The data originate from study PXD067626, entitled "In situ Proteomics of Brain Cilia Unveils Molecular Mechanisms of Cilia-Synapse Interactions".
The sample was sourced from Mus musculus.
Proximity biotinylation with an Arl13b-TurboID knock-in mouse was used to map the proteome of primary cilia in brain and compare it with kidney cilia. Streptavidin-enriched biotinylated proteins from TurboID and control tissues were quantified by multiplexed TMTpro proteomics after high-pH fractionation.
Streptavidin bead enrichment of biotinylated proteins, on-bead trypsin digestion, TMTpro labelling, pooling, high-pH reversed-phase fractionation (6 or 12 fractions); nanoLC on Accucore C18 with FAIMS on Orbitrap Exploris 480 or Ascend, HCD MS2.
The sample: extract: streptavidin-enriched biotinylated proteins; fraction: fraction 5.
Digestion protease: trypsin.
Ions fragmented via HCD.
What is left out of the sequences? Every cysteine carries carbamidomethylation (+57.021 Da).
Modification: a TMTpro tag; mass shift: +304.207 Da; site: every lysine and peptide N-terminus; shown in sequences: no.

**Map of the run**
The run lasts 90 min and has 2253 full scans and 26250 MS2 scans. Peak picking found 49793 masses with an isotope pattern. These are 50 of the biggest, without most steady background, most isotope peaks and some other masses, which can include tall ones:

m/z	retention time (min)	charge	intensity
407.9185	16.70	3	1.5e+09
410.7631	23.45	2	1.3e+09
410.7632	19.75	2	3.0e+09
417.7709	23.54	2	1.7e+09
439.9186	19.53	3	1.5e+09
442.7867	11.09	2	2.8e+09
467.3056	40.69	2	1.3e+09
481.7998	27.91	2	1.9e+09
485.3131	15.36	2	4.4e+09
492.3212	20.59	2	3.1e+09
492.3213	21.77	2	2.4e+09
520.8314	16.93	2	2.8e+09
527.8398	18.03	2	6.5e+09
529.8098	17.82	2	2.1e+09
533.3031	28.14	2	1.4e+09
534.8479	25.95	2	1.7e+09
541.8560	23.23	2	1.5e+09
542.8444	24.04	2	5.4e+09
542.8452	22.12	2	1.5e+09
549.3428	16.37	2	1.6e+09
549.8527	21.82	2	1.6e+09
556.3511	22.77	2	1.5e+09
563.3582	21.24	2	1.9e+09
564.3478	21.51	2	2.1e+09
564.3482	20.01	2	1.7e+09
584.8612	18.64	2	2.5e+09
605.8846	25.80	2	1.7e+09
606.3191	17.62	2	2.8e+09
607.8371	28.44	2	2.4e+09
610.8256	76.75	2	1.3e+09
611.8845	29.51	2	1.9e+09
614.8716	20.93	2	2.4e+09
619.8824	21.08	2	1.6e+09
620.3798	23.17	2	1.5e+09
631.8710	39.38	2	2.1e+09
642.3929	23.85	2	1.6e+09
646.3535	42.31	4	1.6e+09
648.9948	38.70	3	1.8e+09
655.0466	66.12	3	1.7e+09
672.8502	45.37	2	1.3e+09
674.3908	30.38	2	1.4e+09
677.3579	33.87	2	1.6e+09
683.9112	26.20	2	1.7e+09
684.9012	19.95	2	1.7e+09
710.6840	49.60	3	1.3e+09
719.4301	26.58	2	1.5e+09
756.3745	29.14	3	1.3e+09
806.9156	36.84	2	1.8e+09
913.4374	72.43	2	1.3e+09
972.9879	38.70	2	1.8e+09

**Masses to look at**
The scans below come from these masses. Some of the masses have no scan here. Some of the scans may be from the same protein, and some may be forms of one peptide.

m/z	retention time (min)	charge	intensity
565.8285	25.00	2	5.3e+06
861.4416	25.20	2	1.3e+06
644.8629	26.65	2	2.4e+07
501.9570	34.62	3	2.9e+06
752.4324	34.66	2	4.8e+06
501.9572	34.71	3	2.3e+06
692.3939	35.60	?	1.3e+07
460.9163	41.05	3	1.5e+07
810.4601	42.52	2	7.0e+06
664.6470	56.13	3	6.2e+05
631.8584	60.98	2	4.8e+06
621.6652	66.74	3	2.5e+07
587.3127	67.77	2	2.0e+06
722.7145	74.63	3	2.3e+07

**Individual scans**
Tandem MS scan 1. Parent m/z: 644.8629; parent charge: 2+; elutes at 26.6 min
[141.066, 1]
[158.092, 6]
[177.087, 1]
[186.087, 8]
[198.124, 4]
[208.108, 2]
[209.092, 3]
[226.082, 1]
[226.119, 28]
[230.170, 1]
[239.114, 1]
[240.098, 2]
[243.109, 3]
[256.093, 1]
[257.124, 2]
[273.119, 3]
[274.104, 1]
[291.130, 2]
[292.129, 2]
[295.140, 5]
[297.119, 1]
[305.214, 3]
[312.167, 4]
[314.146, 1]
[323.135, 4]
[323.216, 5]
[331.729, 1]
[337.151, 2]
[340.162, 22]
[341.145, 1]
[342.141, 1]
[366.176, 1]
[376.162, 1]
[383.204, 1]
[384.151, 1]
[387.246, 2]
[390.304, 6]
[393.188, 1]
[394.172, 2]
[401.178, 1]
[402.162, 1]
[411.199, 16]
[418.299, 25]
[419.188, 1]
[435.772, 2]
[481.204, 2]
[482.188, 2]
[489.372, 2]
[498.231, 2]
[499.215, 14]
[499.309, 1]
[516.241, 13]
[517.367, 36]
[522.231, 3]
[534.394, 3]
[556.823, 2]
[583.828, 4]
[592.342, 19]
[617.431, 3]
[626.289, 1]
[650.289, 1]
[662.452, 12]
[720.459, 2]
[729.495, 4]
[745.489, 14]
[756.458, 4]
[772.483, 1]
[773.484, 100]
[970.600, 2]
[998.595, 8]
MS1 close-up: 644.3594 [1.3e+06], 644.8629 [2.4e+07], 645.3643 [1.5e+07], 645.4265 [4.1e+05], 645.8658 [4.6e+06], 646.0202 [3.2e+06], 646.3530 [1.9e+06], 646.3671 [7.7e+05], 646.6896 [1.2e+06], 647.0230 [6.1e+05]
Sequence: LVQQPQNAS, 0.99
Protein: 4-aminobutyrate aminotransferase, mitochondrial (Abat, P61922)
Identified fragments: 158.092 [internal NA-CO], 177.087 [y(2)], 186.087 [internal NA], 198.124 [internal QP-CO], 226.119 [internal QP], 243.109 [internal QN], 257.124 [internal QQ], 273.119 [y(3)-H2O], 274.104 [y(3)-NH3], 291.130 [y(3)], 305.214 [intact tag], 314.146 [internal QNA], 340.162 [internal PQN], 390.304 [a(1)], 401.178 [y(4)-H2O], 402.162 [y(4)-NH3], 411.199 [internal PQNA], 418.299 [b(1)], 419.188 [y(4)], 489.372 [a(2)], 498.231 [y(5)-H2O], 499.215 [y(5)-NH3], 516.241 [y(5)], 517.367 [b(2)], 617.431 [a(3)], 626.289 [y(6)-H2O], 745.489 [a(4)], 756.458 [b(4)-NH3], 773.484 [b(4)], 970.600 [a(6)], 998.595 [b(6)]

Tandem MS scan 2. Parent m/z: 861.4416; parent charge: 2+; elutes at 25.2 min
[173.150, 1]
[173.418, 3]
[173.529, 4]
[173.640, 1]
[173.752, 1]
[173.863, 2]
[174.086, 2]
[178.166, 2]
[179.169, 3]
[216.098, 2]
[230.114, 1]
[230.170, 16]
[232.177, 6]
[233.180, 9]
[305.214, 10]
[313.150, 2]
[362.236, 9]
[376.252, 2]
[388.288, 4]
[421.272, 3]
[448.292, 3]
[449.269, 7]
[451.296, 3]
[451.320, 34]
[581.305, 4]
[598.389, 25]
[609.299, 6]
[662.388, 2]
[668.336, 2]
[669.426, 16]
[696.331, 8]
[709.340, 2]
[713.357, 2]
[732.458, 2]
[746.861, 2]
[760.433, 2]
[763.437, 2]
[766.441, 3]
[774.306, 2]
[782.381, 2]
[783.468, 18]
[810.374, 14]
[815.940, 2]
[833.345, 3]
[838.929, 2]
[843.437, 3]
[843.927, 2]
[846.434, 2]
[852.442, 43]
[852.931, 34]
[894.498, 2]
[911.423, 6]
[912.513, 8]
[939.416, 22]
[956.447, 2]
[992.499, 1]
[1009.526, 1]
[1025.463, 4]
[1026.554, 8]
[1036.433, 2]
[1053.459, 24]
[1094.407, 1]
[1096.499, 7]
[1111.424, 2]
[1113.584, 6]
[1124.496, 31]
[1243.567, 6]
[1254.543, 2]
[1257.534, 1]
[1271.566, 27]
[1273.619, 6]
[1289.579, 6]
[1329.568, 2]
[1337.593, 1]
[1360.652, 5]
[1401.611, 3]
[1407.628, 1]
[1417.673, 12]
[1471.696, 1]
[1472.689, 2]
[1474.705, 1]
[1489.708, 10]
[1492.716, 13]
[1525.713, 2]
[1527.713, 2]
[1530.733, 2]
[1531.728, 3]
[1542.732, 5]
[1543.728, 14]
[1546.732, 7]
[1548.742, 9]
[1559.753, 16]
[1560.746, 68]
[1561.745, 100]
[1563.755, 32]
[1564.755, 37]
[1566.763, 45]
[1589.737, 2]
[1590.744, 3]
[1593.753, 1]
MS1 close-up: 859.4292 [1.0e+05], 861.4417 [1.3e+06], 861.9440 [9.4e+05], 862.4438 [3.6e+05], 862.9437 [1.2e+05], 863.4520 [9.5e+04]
Sequence: GSCSNENAFK, 0.99
Protein: 4-aminobutyrate aminotransferase, mitochondrial (Abat, P61922)
Identified fragments: 305.214 [intact tag], 362.236 [b(1)], 421.272 [a(2)], 449.269 [b(2)], 451.320 [y(1)], 581.305 [a(3)], 598.389 [y(2)], 609.299 [b(3)], 668.336 [a(4)], 669.426 [y(3)], 696.331 [b(4)], 766.441 [y(4)-NH3], 782.381 [a(5)], 783.468 [y(4)], 810.374 [b(5)], 852.442 [precursor-H2O++], 852.931 [precursor-NH3++], 894.498 [y(5)-H2O], 911.423 [a(6)], 912.513 [y(5)], 939.416 [b(6)], 1009.526 [y(6)-NH3], 1025.463 [a(7)], 1026.554 [y(6)], 1036.433 [b(7)-NH3], 1053.459 [b(7)], 1096.499 [a(8)], 1113.584 [y(7)], 1124.496 [b(8)], 1243.567 [a(9)], 1254.543 [b(9)-NH3], 1271.566 [b(9)], 1273.619 [y(8)], 1360.652 [y(9)]

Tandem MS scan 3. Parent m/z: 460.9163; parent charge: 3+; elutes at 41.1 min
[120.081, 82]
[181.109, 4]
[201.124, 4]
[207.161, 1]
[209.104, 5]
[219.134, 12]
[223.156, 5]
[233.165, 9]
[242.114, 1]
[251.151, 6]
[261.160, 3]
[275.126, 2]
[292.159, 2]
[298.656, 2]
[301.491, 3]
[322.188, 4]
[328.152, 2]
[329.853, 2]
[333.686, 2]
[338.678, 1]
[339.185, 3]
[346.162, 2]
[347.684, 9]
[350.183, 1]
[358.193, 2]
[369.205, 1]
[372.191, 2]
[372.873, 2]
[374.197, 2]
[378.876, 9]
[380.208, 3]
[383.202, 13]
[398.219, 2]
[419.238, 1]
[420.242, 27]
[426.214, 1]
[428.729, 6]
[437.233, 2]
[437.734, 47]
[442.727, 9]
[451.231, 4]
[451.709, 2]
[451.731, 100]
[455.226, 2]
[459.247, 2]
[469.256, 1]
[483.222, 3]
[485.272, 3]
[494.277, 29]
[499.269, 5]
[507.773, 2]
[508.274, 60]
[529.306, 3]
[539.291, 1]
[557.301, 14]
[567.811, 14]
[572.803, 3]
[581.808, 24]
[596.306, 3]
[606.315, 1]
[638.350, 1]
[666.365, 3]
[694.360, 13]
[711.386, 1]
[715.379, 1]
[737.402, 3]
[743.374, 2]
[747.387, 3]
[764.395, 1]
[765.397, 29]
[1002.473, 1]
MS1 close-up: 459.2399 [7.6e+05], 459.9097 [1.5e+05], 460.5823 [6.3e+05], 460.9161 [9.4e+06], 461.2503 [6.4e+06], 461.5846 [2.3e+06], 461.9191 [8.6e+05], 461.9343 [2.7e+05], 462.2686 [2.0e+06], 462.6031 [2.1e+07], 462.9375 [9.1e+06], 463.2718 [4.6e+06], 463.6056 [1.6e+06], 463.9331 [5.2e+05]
Sequence: DHHAHLFLS, 0.99
Protein: 4-aminobutyrate aminotransferase, mitochondrial (Abat, P61922)
Identified fragments: 120.081 [imm(F)], 181.109 [internal HA-CO], 201.124 [y(2)-H2O], 209.104 [internal HA], 219.134 [y(2)], 223.156 [internal HL-CO], 233.165 [internal LF-CO], 251.151 [internal HL], 261.160 [internal LF], 275.126 [internal HH], 322.188 [internal AHL], 338.678 [b(3)-H2O++], 346.162 [internal HHA], 347.684 [b(3)++], 374.197 [b(4)-H2O++], 383.202 [b(4)++], 398.219 [internal HLF], 420.242 [b(1)], 442.727 [b(5)-H2O++], 451.731 [b(5)++], 459.247 [internal HAHL], 469.256 [internal AHLF], 483.222 [internal HHAH], 499.269 [b(6)-H2O++], 508.274 [b(6)++], 529.306 [a(2)], 539.291 [b(2)-H2O], 557.301 [b(2)], 572.803 [b(7)-H2O++], 581.808 [b(7)++], 638.350 [b(8)++], 666.365 [a(3)], 694.360 [b(3)], 737.402 [a(4)], 747.387 [b(4)-H2O], 765.397 [b(4)]

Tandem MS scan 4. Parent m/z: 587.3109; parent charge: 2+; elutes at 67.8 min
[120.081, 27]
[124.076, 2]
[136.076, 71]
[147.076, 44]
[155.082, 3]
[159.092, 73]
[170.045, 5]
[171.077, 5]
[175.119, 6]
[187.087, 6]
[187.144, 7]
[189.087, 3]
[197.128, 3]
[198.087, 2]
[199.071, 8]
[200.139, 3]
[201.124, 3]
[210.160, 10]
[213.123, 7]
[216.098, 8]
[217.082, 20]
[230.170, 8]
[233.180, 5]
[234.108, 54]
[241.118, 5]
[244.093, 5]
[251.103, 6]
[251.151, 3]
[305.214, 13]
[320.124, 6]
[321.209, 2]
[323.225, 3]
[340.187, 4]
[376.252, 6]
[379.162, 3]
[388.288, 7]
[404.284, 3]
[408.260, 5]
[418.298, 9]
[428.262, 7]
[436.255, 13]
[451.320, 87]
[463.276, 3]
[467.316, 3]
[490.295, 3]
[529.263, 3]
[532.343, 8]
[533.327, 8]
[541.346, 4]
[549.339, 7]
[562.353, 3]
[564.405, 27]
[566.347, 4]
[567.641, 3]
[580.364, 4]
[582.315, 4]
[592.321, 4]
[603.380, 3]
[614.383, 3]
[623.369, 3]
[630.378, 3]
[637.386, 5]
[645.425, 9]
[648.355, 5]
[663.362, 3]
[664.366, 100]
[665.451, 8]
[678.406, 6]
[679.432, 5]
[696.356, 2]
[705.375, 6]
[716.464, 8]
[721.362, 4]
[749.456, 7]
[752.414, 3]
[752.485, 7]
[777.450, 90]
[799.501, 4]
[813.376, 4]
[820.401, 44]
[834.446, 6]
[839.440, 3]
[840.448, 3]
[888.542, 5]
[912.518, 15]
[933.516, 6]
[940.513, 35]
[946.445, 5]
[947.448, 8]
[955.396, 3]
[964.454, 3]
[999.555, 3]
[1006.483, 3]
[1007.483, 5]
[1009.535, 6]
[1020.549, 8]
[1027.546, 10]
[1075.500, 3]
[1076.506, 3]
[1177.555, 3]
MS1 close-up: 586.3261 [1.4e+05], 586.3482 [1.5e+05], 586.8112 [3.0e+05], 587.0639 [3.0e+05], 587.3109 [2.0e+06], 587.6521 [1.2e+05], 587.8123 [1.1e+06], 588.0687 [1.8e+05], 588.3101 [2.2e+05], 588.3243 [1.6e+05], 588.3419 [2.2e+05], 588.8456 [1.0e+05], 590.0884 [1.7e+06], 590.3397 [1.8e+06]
Sequence: MLDLYSQ, 0.98
Protein: 4-aminobutyrate aminotransferase, mitochondrial (Abat, P61922)
Identified fragments: 136.076 [imm(Y)], 147.076 [y(1)], 216.098 [y(2)-H2O], 217.082 [y(2)-NH3], 234.108 [y(2)], 251.103 [internal YS], 305.214 [intact tag], 379.162 [y(3)-H2O], 408.260 [a(1)], 436.255 [b(1)], 549.339 [b(2)], 664.366 [b(3)], 749.456 [a(4)], 777.450 [b(4)], 912.518 [a(5)], 940.513 [b(5)], 999.555 [a(6)], 1009.535 [b(6)-H2O], 1027.546 [b(6)]

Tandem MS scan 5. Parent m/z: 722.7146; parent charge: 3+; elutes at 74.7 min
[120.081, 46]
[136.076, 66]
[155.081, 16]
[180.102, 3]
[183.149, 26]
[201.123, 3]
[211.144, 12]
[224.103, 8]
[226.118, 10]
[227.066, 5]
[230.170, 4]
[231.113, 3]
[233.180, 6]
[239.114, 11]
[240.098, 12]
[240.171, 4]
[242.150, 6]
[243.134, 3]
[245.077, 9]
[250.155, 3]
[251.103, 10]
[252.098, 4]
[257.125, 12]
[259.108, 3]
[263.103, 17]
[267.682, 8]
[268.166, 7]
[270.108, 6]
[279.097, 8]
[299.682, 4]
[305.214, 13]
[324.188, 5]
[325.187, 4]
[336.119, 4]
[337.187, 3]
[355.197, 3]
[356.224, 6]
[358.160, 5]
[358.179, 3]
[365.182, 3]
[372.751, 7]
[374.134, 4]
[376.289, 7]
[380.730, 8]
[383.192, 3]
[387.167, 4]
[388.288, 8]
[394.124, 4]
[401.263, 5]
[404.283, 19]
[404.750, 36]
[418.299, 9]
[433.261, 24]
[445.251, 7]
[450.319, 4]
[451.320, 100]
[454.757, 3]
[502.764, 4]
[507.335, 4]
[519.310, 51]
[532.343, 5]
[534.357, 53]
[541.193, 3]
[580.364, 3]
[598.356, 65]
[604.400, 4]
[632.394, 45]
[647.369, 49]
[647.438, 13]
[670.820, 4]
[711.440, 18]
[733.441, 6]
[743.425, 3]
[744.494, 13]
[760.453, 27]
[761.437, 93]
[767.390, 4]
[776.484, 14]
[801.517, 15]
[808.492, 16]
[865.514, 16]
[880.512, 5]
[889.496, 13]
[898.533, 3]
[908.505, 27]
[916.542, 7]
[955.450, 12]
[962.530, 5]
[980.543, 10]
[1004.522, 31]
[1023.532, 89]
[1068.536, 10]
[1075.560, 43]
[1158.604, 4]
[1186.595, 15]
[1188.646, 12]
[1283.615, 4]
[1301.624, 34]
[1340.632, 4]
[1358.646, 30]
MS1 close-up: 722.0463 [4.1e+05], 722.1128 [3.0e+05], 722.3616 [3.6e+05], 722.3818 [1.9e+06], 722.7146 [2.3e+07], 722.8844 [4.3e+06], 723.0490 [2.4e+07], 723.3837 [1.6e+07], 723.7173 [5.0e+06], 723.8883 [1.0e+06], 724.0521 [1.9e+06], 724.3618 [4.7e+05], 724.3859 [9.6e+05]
Sequence: VDIEFDYDGPLM(+15.99)K, 0.99
Protein: 4-aminobutyrate aminotransferase, mitochondrial (Abat, P61922)
Identified fragments: 120.081 [imm(F)], 136.076 [imm(Y)], 155.081 [internal GP], 183.149 [internal PL-CO], 211.144 [internal PL], 243.134 [internal IE], 251.103 [internal DY-CO], 263.103 [internal FD], 267.682 [y(2)-CH4SO++], 268.166 [internal GPL], 270.108 [internal DGP], 279.097 [internal DY], 299.682 [y(2)++], 305.214 [intact tag], 336.119 [internal YDG], 356.224 [y(3)++], 358.160 [internal DIE], 358.179 [internal PLM(+15.99)], 372.751 [y(4)-CH4SO++], 376.289 [a(1)], 383.192 [internal DGPL], 394.124 [internal DYD], 401.263 [y(5)-CH4SO++], 404.283 [b(1)], 404.750 [y(4)++], 433.261 [y(5)++], 451.320 [y(1)], 519.310 [b(2)], 534.357 [y(2)-CH4SO], 541.193 [internal FDYD], 598.356 [y(2)], 604.400 [a(3)], 632.394 [b(3)], 647.438 [y(3)-CH4SO], 711.440 [y(3)], 733.441 [a(4)], 743.425 [b(4)-H2O], 744.494 [y(4)-CH4SO], 761.437 [b(4)], 801.517 [y(5)-CH4SO], 808.492 [y(4)], 865.514 [y(5)], 880.512 [a(5)], 908.505 [b(5)], 916.542 [y(6)-CH4SO], 962.530 [y(6)-H2O], 980.543 [y(6)], 1023.532 [b(6)], 1158.604 [a(7)], 1186.595 [b(7)], 1283.615 [b(8)-H2O], 1301.624 [b(8)], 1340.632 [b(9)-H2O], 1358.646 [b(9)]

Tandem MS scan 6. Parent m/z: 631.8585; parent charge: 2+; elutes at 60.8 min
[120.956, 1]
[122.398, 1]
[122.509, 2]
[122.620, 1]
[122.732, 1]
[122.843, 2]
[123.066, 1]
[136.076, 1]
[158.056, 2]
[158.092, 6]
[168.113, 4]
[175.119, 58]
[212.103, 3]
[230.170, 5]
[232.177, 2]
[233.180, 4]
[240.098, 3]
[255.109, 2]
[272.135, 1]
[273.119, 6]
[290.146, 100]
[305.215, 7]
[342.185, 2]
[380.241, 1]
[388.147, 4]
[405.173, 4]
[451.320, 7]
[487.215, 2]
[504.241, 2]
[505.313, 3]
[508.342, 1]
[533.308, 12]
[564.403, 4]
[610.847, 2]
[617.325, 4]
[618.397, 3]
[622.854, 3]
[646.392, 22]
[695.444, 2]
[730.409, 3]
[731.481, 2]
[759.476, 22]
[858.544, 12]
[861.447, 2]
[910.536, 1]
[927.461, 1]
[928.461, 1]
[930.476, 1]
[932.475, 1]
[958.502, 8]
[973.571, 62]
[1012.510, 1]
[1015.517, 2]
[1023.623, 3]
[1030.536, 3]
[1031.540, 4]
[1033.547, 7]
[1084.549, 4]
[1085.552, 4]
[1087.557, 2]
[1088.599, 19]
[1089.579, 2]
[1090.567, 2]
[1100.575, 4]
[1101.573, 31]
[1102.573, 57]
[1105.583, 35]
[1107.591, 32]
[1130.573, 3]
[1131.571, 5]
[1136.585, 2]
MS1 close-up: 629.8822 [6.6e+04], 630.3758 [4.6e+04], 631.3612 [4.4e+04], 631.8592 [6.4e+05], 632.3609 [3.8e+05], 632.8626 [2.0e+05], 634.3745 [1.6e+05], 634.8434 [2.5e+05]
Sequence: PMLLVDDR, 0.99
Protein: Haloacid dehalogenase-like hydrolase domain-containing protein 2 (Hdhd2, Q3UGR5)
Identified fragments: 158.092 [y(1)-NH3], 175.119 [y(1)], 272.135 [y(2)-H2O], 273.119 [y(2)-NH3], 290.146 [y(2)], 305.215 [intact tag], 388.147 [y(3)-NH3], 405.173 [y(3)], 487.215 [y(4)-NH3], 504.241 [y(4)], 505.313 [a(2)], 533.308 [b(2)], 617.325 [y(5)], 618.397 [a(3)], 622.854 [precursor-H2O++], 646.392 [b(3)], 730.409 [y(6)], 731.481 [a(4)], 759.476 [b(4)], 858.544 [b(5)], 861.447 [y(7)], 973.571 [b(6)], 1088.599 [b(7)]

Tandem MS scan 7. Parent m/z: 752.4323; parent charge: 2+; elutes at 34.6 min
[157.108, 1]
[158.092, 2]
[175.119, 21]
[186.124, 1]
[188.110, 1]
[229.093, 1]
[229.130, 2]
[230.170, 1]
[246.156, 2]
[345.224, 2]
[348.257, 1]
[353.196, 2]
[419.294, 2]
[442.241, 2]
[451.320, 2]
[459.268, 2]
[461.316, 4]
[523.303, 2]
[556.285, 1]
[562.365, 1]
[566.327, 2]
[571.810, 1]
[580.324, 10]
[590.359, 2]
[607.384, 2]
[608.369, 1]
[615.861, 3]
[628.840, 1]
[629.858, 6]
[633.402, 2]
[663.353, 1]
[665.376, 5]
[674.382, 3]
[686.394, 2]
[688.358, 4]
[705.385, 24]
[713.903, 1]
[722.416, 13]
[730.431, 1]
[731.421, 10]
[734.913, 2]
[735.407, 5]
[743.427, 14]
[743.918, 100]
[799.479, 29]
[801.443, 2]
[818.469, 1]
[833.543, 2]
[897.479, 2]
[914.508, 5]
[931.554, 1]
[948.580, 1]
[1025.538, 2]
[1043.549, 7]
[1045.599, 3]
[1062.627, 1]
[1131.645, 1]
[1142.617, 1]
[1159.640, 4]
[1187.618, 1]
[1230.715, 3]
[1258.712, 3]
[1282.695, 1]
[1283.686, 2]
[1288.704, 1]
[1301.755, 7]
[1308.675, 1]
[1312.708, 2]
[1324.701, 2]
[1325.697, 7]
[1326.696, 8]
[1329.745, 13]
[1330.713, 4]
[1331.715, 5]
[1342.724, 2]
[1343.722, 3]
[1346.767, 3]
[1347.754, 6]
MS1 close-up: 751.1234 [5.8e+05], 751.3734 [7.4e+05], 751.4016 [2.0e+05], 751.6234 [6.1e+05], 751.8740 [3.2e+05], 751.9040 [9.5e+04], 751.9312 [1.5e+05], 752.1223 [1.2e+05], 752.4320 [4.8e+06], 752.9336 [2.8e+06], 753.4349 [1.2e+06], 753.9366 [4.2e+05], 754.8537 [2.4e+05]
Sequence: REDLLNNVAR, 0.99
Protein: 4-aminobutyrate aminotransferase, mitochondrial (Abat, P61922)
Identified fragments: 157.108 [y(1)-H2O], 158.092 [y(1)-NH3], 175.119 [y(1)], 229.093 [internal NN], 229.130 [y(2)-NH3], 246.156 [y(2)], 345.224 [y(3)], 442.241 [y(4)-NH3], 459.268 [y(4)], 461.316 [b(1)], 523.303 [b(6)++], 556.285 [y(5)-NH3], 562.365 [a(2)], 571.810 [b(7)-NH3++], 580.324 [b(7)++], 590.359 [b(2)], 629.858 [b(8)++], 665.376 [b(9)++], 686.394 [y(6)], 688.358 [b(3)-NH3], 705.385 [b(3)], 743.427 [precursor-H2O++], 743.918 [precursor-NH3++], 799.479 [y(7)], 801.443 [b(4)-NH3], 818.469 [b(4)], 897.479 [y(8)-NH3], 914.508 [y(8)], 931.554 [b(5)], 1025.538 [y(9)-H2O], 1043.549 [y(9)], 1045.599 [b(6)], 1131.645 [a(7)], 1142.617 [b(7)-NH3], 1159.640 [b(7)], 1230.715 [a(8)], 1258.712 [b(8)], 1301.755 [a(9)], 1312.708 [b(9)-NH3], 1329.745 [b(9)]

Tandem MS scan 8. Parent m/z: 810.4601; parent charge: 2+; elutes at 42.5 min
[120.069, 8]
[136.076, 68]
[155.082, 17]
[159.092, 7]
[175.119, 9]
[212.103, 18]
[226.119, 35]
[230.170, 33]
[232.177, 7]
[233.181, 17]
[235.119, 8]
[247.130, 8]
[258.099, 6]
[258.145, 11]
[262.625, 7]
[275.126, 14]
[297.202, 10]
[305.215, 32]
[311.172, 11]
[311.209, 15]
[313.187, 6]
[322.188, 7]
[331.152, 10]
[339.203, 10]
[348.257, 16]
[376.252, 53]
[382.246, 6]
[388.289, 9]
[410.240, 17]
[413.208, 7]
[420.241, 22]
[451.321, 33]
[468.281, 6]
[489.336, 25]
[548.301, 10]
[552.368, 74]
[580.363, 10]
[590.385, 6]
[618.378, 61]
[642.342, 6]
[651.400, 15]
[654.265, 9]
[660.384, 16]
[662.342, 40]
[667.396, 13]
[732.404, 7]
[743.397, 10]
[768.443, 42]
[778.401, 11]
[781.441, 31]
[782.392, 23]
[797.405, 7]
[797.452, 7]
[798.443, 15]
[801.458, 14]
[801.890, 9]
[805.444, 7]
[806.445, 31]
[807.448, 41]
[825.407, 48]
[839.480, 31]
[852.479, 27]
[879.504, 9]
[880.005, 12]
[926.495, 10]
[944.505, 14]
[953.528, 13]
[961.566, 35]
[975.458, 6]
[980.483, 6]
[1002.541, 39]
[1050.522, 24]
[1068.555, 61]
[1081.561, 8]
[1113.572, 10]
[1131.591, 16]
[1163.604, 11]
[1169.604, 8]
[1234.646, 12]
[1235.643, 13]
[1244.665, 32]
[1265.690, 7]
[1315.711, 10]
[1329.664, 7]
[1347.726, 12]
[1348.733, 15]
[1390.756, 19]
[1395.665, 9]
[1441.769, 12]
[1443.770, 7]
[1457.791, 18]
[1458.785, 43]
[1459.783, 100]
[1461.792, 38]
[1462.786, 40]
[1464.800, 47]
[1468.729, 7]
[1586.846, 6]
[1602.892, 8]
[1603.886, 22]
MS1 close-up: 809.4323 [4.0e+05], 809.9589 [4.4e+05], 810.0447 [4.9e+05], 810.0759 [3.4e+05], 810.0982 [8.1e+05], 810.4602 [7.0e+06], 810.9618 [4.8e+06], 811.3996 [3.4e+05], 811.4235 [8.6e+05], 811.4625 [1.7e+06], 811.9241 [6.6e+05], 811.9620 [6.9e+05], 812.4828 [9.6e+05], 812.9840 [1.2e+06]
Sequence: ALEYATDTK, 0.99
Protein: Haloacid dehalogenase-like hydrolase domain-containing protein 2 (Hdhd2, Q3UGR5)
Identified fragments: 136.076 [imm(Y)], 305.215 [intact tag], 348.257 [a(1)], 376.252 [b(1)], 420.241 [y(5)++], 451.321 [y(1)], 489.336 [b(2)], 552.368 [y(2)], 590.385 [a(3)], 618.378 [b(3)], 667.396 [y(3)], 768.443 [y(4)], 781.441 [b(4)], 801.458 [precursor-H2O++], 839.480 [y(5)], 852.479 [b(5)], 953.528 [b(6)], 1002.541 [y(6)], 1068.555 [b(7)], 1113.572 [y(7)-H2O], 1131.591 [y(7)], 1169.604 [b(8)], 1244.665 [y(8)]

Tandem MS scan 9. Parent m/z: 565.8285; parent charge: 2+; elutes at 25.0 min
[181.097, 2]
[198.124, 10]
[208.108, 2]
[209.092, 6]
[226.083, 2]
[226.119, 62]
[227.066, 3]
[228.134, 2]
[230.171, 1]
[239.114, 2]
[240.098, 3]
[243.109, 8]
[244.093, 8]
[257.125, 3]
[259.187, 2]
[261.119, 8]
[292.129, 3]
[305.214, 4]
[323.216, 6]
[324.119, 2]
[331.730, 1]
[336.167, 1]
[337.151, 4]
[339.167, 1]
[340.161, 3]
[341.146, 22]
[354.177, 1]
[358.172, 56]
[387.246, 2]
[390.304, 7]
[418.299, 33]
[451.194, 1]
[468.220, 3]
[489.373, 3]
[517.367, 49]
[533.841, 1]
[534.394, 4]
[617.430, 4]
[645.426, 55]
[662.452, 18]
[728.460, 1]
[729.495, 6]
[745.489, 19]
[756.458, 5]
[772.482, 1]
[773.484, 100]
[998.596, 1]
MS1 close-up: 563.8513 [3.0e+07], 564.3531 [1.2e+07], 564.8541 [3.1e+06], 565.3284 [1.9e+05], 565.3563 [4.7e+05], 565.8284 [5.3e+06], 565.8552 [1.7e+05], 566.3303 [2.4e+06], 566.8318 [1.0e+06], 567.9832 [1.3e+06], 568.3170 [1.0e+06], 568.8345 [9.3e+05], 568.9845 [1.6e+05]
Against scan 1, the neutral mass is about 158.07 Da lighter. Recurring here: that scan's b(1), b(2), b(4) and b(6). Shifted by that mass: scan 1's y(4) to 261.119 (y(2) here), y(5) to 358.172 (y(3) here).
Sequence: LVQQPQN, 0.99
Protein: 4-aminobutyrate aminotransferase, mitochondrial (Abat, P61922)
Identified fragments: 198.124 [internal QP-CO], 226.119 [internal QP], 228.134 [internal VQ], 243.109 [y(2)-H2O], 244.093 [y(2)-NH3], 257.125 [internal QQ], 261.119 [y(2)], 305.214 [intact tag], 340.161 [y(3)-H2O], 341.146 [y(3)-NH3], 354.177 [internal QQP], 358.172 [y(3)], 390.304 [a(1)], 418.299 [b(1)], 468.220 [y(4)-H2O], 489.373 [a(2)], 517.367 [b(2)], 617.430 [a(3)], 645.426 [b(3)], 745.489 [a(4)], 756.458 [b(4)-NH3], 773.484 [b(4)], 998.596 [b(6)]

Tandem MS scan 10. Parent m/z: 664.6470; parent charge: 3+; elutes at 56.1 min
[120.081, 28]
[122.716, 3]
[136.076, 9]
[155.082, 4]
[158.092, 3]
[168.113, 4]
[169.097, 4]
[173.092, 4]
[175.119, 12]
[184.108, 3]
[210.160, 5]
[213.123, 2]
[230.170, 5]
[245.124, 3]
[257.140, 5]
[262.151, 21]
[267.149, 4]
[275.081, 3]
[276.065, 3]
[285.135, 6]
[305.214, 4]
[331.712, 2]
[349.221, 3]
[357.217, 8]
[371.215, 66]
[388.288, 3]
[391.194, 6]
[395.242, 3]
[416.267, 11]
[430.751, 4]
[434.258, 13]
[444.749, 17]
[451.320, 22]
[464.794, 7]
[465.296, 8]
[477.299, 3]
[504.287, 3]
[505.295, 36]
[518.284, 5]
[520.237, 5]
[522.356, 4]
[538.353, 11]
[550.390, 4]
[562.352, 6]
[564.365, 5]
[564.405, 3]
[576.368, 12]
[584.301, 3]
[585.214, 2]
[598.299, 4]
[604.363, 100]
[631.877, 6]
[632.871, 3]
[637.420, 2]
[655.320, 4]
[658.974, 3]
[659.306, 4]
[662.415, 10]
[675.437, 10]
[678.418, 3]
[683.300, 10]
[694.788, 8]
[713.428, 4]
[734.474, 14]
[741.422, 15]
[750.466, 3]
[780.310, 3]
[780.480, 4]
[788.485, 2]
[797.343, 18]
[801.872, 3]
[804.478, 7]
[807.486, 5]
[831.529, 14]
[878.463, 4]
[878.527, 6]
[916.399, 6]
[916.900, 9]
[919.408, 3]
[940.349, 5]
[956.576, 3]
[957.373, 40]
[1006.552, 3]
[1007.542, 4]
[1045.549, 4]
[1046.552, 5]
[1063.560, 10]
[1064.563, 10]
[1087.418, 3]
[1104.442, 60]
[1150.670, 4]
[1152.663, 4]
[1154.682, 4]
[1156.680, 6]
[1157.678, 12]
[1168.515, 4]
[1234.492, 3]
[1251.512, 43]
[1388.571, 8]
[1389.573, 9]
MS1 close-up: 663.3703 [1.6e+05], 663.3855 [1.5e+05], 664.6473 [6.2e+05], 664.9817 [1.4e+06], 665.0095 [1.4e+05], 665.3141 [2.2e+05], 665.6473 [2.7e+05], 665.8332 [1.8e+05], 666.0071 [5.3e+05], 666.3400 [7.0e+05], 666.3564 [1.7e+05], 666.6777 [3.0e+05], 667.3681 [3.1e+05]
Sequence: EAVHFFCNYEESR, 0.99
Protein: 4-aminobutyrate aminotransferase, mitochondrial (Abat, P61922)
Identified fragments: 120.081 [imm(F)], 136.076 [imm(Y)], 158.092 [y(1)-NH3], 175.119 [y(1)], 245.124 [y(2)-NH3], 257.140 [internal HF-CO], 262.151 [y(2)], 275.081 [internal CN], 285.135 [internal HF], 305.214 [intact tag], 371.215 [b(4)++], 391.194 [y(3)], 434.258 [b(1)], 444.749 [b(5)++], 477.299 [a(2)], 505.295 [b(2)], 518.284 [b(6)++], 520.237 [y(4)], 576.368 [a(3)], 585.214 [internal FCNY], 598.299 [b(7)++], 604.363 [b(3)], 655.320 [b(8)++], 658.974 [precursor-NH3+++], 659.306 [precursor-NH3+++ isotope], 683.300 [y(5)], 694.788 [y(10)++], 713.428 [a(4)], 741.422 [b(4)], 780.310 [y(6)-NH3], 797.343 [y(6)], 940.349 [y(7)-NH3], 957.373 [y(7)], 1087.418 [y(8)-NH3], 1104.442 [y(8)], 1234.492 [y(9)-NH3], 1251.512 [y(9)], 1388.571 [y(10)], 1389.573 [y(10) isotope]

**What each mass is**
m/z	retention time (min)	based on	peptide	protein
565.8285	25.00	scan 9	LVQQPQN	Abat
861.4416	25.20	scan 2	GSCSNENAFK	Abat
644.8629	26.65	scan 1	LVQQPQNAS	Abat
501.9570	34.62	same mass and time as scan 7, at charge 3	REDLLNNVAR	Abat
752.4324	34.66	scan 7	REDLLNNVAR	Abat
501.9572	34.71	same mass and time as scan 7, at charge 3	REDLLNNVAR	Abat
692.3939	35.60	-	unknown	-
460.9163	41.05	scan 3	DHHAHLFLS	Abat
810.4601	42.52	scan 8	ALEYATDTK	Hdhd2
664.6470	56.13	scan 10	EAVHFFCNYEESR	Abat
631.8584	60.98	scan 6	PMLLVDDR	Hdhd2
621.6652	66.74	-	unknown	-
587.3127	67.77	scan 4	MLDLYSQ	Abat
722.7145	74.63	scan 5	VDIEFDYDGPLM(+15.99)K	Abat

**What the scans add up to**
- Scans 1, 2, 3, 4, 5, 7, 9 and 10: 8 peptides of 4-aminobutyrate aminotransferase, mitochondrial (Abat, P61922). These scans cover residues 35-47, 69-81, 93-99, 115-123, 164-173, 401-410 and 482-490 of its 500 residues.
- Scans 6 and 8: 2 peptides of Haloacid dehalogenase-like hydrolase domain-containing protein 2 (Hdhd2, Q3UGR5). These scans cover residues 90-97 and 165-173 of its 259 residues.